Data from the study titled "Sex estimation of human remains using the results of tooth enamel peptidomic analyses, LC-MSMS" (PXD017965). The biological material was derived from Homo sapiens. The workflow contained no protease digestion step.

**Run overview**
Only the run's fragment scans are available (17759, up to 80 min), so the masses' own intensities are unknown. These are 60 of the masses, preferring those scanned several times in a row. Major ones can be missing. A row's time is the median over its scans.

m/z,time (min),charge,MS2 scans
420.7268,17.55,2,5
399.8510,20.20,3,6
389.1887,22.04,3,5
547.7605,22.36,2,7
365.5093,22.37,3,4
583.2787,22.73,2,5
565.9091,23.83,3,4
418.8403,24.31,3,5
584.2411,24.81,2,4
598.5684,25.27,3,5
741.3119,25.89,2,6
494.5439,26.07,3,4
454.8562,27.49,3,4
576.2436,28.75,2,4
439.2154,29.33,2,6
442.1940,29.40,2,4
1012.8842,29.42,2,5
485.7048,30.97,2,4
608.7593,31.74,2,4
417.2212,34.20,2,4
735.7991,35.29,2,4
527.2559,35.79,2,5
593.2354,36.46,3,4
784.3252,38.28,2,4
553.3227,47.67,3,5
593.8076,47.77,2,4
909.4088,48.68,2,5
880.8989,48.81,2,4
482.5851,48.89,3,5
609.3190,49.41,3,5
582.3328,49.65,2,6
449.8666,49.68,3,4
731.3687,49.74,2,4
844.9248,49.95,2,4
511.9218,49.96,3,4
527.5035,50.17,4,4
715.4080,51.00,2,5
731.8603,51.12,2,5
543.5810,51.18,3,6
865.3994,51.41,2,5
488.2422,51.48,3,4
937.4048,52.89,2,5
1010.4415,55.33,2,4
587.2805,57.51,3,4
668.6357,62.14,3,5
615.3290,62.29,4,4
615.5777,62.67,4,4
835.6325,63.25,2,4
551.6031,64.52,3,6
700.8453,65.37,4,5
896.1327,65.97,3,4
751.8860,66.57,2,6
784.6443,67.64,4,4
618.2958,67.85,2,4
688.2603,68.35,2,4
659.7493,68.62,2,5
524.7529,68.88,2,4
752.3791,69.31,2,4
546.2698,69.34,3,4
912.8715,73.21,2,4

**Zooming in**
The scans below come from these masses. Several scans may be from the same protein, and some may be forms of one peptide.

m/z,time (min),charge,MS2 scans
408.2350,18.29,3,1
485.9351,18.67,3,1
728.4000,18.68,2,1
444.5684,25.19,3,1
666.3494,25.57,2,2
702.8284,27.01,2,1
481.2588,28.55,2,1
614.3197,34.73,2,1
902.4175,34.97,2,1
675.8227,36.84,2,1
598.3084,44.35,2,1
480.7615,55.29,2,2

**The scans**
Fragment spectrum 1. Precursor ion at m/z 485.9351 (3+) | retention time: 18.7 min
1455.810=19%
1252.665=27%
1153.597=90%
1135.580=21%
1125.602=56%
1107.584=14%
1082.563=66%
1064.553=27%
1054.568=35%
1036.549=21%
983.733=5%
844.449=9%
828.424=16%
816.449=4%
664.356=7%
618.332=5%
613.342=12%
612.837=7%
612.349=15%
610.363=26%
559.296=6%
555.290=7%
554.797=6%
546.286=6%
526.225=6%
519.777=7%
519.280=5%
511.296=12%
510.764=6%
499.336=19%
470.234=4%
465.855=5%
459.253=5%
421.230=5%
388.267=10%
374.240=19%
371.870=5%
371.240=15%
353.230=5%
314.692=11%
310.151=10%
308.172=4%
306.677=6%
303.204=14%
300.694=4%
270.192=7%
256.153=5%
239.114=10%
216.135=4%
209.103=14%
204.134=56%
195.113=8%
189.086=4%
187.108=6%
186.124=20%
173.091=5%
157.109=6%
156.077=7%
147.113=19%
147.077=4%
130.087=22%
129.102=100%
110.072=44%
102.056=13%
ID: RITKESETHAVGK
Probability correct: 0.99
Source protein: Dentin sialophosphoprotein (DSPP, Q9NZW4)
Peak annotations:
102.056  imm E
110.072  imm H
129.102  y1-H2O
130.087  y1-NH3
147.113  y1
186.124  b3²⁺
187.108  y2-NH3
204.134  y2
209.103  int. HA
239.114  int. TH
256.153  y5²⁺
270.192  b2
303.204  y3
306.677  y6²⁺
308.172  int. HAV
310.151  int. THA
314.692  b5²⁺
353.230  b3-H2O
371.240  b3
374.240  y4
470.234  y9-H2O²⁺
499.336  b4
511.296  y5
610.363  b5-H2O
612.349  y6
828.424  y8
844.449  b7
1054.568  a9
1064.553  b9-H2O
1082.563  b9
1125.602  a10
1135.580  b10-H2O
1153.597  b10
1252.665  b11

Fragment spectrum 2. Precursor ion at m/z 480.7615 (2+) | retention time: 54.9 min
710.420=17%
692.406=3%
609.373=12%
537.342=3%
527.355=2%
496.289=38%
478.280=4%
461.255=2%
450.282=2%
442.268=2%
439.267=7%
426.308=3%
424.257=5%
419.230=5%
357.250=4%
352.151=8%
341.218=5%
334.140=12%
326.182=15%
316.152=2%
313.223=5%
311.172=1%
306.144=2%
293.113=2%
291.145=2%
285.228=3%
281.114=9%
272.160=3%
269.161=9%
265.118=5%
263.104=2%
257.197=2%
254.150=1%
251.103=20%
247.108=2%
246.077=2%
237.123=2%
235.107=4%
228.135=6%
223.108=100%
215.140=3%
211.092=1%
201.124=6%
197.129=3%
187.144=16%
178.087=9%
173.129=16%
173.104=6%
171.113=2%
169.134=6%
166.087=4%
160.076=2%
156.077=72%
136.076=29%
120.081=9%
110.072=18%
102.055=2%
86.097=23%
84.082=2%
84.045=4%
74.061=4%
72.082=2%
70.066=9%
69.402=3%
ID: SYTIGLGLH
Probability correct: 0.99
Source protein: Kallikrein-4 (KLK4, Q9Y5K2)
Peak annotations:
74.061  imm T
86.097  imm L/I
110.072  imm H
136.076  imm Y
156.077  y1
171.113  int. IG
187.144  int. TI-CO
197.129  int. TI-H2O
215.140  int. TI
223.108  a2
228.135  int. GLG
237.123  int. YT-CO
247.108  int. YT-H2O
251.103  b2
254.150  int. TIG-H2O
265.118  int. YT
269.161  y2
272.160  int. TIG
326.182  y3
334.140  b3-H2O
341.218  int. IGLG
352.151  b3
439.267  y4
496.289  y5
609.373  y6
692.406  y7-H2O
710.420  y7

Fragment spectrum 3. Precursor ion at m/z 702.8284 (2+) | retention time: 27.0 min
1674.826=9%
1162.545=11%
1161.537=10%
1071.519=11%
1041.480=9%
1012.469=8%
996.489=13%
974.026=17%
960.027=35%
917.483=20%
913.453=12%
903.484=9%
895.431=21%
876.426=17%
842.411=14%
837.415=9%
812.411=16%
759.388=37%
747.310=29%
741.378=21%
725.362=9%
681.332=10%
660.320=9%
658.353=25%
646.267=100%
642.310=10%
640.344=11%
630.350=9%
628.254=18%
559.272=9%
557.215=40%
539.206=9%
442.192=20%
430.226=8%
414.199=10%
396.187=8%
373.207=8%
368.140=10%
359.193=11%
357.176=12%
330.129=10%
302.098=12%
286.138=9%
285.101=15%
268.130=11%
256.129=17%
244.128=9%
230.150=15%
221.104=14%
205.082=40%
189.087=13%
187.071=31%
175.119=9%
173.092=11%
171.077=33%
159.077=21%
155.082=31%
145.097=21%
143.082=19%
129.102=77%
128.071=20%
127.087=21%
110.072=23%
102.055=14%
ID: TKEAEVTPGTGEDA
Probability correct: 0.99
Source protein: Dentin sialophosphoprotein (DSPP, Q9NZW4)
Peak annotations:
102.055  imm E
187.071  y2-H2O
205.082  y2
230.150  b2
256.129  int. TPG
302.098  int. GED
330.129  int. EAE
357.176  int. TPGT
359.193  b3
430.226  b4
442.192  int. PGTGE
559.272  b5
628.254  y7-H2O
646.267  y7
741.378  b7-H2O
747.310  y8
759.388  b7
913.453  b9
996.489  b10-H2O
1071.519  b11

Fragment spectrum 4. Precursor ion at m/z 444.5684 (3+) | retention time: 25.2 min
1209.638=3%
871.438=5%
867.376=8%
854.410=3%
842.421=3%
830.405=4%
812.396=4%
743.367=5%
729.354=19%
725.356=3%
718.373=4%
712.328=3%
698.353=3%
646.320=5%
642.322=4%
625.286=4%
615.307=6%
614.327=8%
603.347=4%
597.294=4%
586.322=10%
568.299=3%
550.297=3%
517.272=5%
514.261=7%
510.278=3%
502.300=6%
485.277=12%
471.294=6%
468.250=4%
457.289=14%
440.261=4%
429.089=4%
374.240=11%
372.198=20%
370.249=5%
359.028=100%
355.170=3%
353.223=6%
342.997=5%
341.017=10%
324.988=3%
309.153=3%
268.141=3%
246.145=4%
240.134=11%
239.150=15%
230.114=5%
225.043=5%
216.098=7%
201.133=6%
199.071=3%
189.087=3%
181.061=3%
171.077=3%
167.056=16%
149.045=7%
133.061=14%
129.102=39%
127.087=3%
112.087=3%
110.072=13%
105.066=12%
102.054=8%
ID: SQRIEDTQKLN
Probability correct: 0.99
Source protein: Dentin sialophosphoprotein (DSPP, Q9NZW4)
Peak annotations:
102.054  imm E
112.087  imm R-NH3
133.061  y1
199.071  b2-NH3
216.098  b2
246.145  y2
355.170  b3-NH3
372.198  b3
374.240  y3
471.294  int. TQKL
502.300  y4
514.261  int. RIED
550.297  y9-NH3²⁺
586.322  y5-NH3
597.294  b5-NH3
603.347  y5
614.327  b5
712.328  b6-NH3
718.373  y6
729.354  b6
812.396  b7-H2O
830.405  b7

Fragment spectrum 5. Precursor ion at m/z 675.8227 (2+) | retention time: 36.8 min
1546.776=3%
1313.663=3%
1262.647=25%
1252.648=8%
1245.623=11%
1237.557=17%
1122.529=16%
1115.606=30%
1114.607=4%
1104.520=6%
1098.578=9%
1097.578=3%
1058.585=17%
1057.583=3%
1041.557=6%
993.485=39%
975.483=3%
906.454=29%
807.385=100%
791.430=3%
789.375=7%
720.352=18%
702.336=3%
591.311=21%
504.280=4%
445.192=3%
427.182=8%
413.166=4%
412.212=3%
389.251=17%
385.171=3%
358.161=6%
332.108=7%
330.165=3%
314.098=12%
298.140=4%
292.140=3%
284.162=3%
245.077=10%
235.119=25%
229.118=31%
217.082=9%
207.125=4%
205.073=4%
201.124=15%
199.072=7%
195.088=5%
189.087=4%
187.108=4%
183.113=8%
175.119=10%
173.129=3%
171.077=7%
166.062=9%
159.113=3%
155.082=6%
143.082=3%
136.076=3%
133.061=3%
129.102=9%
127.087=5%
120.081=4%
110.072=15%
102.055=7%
ID: LDESVSESDTIR
Probability correct: 0.99
Source protein: Kallikrein-4 (KLK4, Q9Y5K2)
Peak annotations:
102.055  imm E
159.113  int. SV-CO
175.119  y1
187.108  int. SV
189.087  int. ES-CO
199.072  int. ES-H2O
201.124  a2
217.082  int. ES
229.118  b2
245.077  int. DE
314.098  int. DES-H2O
330.165  a3
332.108  int. DES
358.161  b3
389.251  y3
427.182  b4-H2O
445.192  b4
504.280  y4
591.311  y5
702.336  y6-H2O
720.352  y6
789.375  y7-H2O
807.385  y7
906.454  y8
975.483  y9-H2O
993.485  y9
1104.520  y10-H2O
1122.529  y10
1237.557  y11

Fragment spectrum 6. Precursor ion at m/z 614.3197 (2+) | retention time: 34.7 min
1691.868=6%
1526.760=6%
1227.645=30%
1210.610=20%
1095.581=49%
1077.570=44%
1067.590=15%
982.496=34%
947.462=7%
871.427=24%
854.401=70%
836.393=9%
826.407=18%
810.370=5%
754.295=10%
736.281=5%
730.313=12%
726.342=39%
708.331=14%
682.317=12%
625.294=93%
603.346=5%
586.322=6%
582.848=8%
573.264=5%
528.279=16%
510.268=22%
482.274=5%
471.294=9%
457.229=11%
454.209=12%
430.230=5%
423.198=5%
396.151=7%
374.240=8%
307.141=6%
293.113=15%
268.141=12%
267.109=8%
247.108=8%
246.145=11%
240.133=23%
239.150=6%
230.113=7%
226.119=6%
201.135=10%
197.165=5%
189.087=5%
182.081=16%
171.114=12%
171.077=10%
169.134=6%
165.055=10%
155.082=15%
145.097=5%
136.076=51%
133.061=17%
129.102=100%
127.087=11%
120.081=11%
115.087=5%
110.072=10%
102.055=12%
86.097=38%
Against scan 4, this peptide measures about 104.06 Da lighter. The peaks in common include that scan's y1, y2, y3 and y5. Shifted by that mass: that scan's b3 to 268.141 (b2 here), b5 to 510.268 (b4 here), b6 to 625.294 (b5 here), b7 to 726.342 (b6 here).
ID: (-17.03)-QRIEDTQKLN
Probability correct: 0.99
Source protein: Dentin sialophosphoprotein (DSPP, Q9NZW4)
Peak annotations:
86.097  imm L/I
102.055  imm E
133.061  y1
230.113  int. TQ
246.145  y2
268.141  b2
374.240  y3
471.294  int. TQKL
482.274  a4
510.268  b4
586.322  y5-NH3
603.346  y5
625.294  b5
708.331  b6-H2O
726.342  b6
826.407  a7
836.393  b7-H2O
854.401  b7
982.496  b8
1067.590  a9
1077.570  b9-H2O
1095.581  b9

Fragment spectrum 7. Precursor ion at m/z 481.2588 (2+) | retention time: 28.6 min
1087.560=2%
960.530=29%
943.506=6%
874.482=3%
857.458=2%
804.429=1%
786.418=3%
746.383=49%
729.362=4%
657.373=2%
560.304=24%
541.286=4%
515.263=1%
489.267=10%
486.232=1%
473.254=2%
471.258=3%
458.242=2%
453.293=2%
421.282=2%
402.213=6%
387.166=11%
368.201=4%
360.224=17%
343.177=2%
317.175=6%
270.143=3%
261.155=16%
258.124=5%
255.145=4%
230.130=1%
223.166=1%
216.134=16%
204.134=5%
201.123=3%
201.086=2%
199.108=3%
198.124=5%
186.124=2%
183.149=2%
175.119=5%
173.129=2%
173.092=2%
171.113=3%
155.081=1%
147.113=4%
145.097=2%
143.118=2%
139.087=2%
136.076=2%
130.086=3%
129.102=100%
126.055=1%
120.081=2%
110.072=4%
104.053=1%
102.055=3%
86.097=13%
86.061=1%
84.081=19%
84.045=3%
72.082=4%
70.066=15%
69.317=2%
ID: SKWAEVGGK
Probability correct: 0.99
Source protein: Dentin sialophosphoprotein (DSPP, Q9NZW4)
Peak annotations:
72.082  imm V
84.045  imm E-H2O
84.081  imm K-NH3
102.055  imm E
129.102  y1-H2O
130.086  y1-NH3
147.113  y1
186.124  y2-H2O
198.124  b2-H2O
199.108  b2-NH3
204.134  y2
216.134  b2
261.155  y3
360.224  y4
387.166  int. WAE
402.213  b3
471.258  y5-H2O
473.254  b4
486.232  int. WAEV
489.267  y5
515.263  int. KWAE
560.304  y6
729.362  y7-NH3
746.383  y7
857.458  y8-NH3
874.482  y8

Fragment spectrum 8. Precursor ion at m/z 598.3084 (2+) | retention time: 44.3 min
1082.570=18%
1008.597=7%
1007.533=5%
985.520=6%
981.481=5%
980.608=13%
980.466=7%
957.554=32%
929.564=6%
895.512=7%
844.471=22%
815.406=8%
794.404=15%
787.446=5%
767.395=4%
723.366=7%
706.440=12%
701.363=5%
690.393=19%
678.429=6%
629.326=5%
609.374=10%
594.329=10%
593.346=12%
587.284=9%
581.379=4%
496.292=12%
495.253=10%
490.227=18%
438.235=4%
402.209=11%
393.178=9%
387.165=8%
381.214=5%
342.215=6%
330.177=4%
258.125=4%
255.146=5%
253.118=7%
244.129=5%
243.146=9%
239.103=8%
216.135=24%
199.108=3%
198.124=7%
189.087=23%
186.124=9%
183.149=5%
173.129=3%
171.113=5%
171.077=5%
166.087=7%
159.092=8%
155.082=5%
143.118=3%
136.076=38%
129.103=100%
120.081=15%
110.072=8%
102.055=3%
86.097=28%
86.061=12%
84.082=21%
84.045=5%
Relative to scan 7, the neutral mass is about 234.10 Da heavier. Recurring here: scan 7's b2 and b3. Moved by the same mass: that scan's y1 to 381.214 (y3 here), y2 to 438.235 (y4 here), y3 to 495.253 (y5 here), y4 to 594.329 (y6 here), y5 to 723.366 (y7 here).
ID: SKWAEVGGKSF
Probability correct: 0.99
Source protein: Dentin sialophosphoprotein (DSPP, Q9NZW4)
Peak annotations:
84.045  imm E-H2O
84.082  imm K-NH3
102.055  imm E
120.081  imm F
159.092  imm W
166.087  y1
198.124  b2-H2O
199.108  b2-NH3
216.135  b2
243.146  int. GGK
253.118  y2
330.177  int. GGKS
342.215  int. VGGK
381.214  y3
387.165  int. WAE
402.209  b3
438.235  y4
495.253  y5
594.329  y6
701.363  b6
723.366  y7
794.404  y8
815.406  b8

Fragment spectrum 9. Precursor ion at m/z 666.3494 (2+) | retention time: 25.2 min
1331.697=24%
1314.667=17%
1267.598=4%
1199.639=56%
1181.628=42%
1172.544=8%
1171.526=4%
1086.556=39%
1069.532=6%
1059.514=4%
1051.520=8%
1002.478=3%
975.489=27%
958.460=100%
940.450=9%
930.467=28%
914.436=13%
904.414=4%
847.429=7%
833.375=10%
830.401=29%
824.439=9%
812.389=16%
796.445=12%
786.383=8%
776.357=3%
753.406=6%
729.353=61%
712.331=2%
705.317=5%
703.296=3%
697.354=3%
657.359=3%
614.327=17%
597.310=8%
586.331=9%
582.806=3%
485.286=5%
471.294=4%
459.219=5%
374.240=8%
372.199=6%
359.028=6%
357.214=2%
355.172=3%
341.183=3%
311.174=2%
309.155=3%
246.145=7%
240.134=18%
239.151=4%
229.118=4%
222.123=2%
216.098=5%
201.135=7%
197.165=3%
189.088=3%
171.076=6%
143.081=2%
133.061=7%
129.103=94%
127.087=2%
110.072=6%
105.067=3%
The same neutral mass as scan 4, in a different charge state and at about the same time. Recurring here: that scan's b2, b3, b5, b6, b7, y1, y2 and y3.
ID: SQRIEDTQKLN
Probability correct: 0.99
Source protein: Dentin sialophosphoprotein (DSPP, Q9NZW4)
Peak annotations:
133.061  y1
216.098  b2
229.118  y2-NH3
246.145  y2
355.172  b3-NH3
357.214  y3-NH3
372.199  b3
374.240  y3
471.294  int. TQKL
485.286  b4
586.331  a5
614.327  b5
712.331  b6-NH3
729.353  b6
812.389  b7-H2O
830.401  b7
930.467  a8
940.450  b8-H2O
958.460  b8
1069.532  b9-NH3
1086.556  b9
1181.628  b10-H2O
1199.639  b10
1331.697  precursor

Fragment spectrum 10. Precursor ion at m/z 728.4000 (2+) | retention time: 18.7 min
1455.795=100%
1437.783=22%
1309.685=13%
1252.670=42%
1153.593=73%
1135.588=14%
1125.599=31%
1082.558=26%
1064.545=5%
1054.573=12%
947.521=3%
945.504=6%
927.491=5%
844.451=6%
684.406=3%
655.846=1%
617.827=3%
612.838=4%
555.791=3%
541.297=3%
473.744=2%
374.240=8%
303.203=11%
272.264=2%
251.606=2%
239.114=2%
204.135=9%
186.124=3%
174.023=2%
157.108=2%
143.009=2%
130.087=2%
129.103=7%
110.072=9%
The same neutral mass as scan 1, in a different charge state and at about the same time. The peaks in common include scan 1's b7, b9, b10, b11, y2, y3 and y4.
ID: RITKESETHAVGK
Probability correct: 0.99
Source protein: Dentin sialophosphoprotein (DSPP, Q9NZW4)
Peak annotations:
110.072  imm H
129.103  y1-H2O
130.087  y1-NH3
186.124  y2-H2O
204.135  y2
239.114  int. TH
303.203  y3
374.240  y4
617.827  b11-H2O²⁺
844.451  b7
927.491  b8-H2O
945.504  b8
1064.545  b9-H2O
1082.558  b9
1125.599  a10
1135.588  b10-H2O
1153.593  b10
1252.670  b11
1309.685  b12
1455.795  precursor

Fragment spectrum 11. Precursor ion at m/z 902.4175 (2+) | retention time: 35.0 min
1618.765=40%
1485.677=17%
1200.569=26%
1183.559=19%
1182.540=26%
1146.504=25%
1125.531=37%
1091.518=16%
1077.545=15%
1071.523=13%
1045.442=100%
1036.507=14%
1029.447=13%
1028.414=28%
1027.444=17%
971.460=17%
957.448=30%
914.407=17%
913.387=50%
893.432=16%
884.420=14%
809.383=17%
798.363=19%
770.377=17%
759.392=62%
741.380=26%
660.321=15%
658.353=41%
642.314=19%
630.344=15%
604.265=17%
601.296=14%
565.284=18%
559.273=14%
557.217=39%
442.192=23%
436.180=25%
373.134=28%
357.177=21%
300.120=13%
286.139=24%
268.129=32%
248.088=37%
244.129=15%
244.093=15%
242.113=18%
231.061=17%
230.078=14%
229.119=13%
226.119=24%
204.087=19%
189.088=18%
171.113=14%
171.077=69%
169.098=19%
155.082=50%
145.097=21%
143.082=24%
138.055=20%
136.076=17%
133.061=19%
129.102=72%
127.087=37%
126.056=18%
Compared with scan 3, the neutral mass is about 399.18 Da heavier. Shared peaks include that scan's b5, b7 and b11. Shifted by that mass: that scan's y2 to 604.265 (y6 here), y7 to 1045.442 (y11 here), y8 to 1146.504 (y12 here).
ID: TKEAEVTPGTGEDAGLDN
Probability correct: 0.90
Source protein: Dentin sialophosphoprotein (DSPP, Q9NZW4)
Peak annotations:
133.061  y1
230.078  y2-H2O
231.061  y2-NH3
244.093  int. DAG
248.088  y2
286.139  int. GLD
357.177  int. TPGT
373.134  int. GEDA
442.192  int. PGTGE
557.217  int. PGTGED
559.273  b5
604.265  y6
630.344  a6
658.353  b6
741.380  b7-H2O
759.392  b7
770.377  b16-NH3²⁺
1027.444  y11-H2O
1028.414  y11-NH3
1045.442  y11
1071.523  b11
1146.504  y12
1182.540  b12-H2O
1183.559  b12-NH3
1200.569  b12

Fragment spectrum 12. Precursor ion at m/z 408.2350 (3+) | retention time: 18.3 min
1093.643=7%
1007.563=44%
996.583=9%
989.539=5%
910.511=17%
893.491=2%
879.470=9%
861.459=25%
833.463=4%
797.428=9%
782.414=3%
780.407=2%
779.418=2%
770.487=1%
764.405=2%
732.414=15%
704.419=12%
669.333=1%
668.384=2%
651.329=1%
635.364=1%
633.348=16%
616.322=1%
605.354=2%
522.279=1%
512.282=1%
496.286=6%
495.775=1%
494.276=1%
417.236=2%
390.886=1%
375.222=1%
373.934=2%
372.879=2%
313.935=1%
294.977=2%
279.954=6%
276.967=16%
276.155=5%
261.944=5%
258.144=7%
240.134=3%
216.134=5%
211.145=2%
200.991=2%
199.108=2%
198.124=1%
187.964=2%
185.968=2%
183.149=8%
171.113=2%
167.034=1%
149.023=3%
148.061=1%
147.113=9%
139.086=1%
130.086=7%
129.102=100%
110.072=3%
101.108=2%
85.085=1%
ID: SKPLERHVEK
Probability correct: 0.99
Source protein: Dentin sialophosphoprotein (DSPP, Q9NZW4)
Peak annotations:
101.108  imm K
110.072  imm H
129.102  y1-H2O
130.086  y1-NH3
147.113  y1
198.124  b2-H2O
199.108  b2-NH3
216.134  b2
258.144  y2-H2O
276.155  y2
375.222  y3
494.276  y4-H2O
495.775  y8-NH3²⁺
496.286  int. PLER
512.282  y4
522.279  int. ERHV
633.348  int. PLERH
668.384  y5
732.414  int. PLERHV
779.418  y6-H2O
797.428  y6
893.491  y7-NH3
910.511  y7
1007.563  y8

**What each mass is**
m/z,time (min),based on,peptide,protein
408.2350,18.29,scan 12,SKPLERHVEK,DSPP
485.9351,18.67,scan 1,RITKESETHAVGK,DSPP
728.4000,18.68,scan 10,RITKESETHAVGK,DSPP
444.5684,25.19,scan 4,SQRIEDTQKLN,DSPP
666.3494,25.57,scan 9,SQRIEDTQKLN,DSPP
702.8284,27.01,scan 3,TKEAEVTPGTGEDA,DSPP
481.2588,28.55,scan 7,SKWAEVGGK,DSPP
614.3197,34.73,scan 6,(-17.03)-QRIEDTQKLN,DSPP
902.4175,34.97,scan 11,TKEAEVTPGTGEDAGLDN,DSPP
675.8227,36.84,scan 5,LDESVSESDTIR,KLK4
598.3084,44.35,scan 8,SKWAEVGGKSF,DSPP
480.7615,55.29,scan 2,SYTIGLGLH,KLK4

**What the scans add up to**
- Scans 1, 3, 4, 6, 7, 8, 9, 10, 11 and 12: 8 peptides of Dentin sialophosphoprotein (DSPP, Q9NZW4). These scans cover residues 21-30, 83-93, 224-241, 338-348 and 358-370 of its 1301 residues.
- Scans 2 and 5: 2 peptides of Kallikrein-4 (KLK4, Q9Y5K2). These scans cover residues 76-84 and 122-133 of its 254 residues.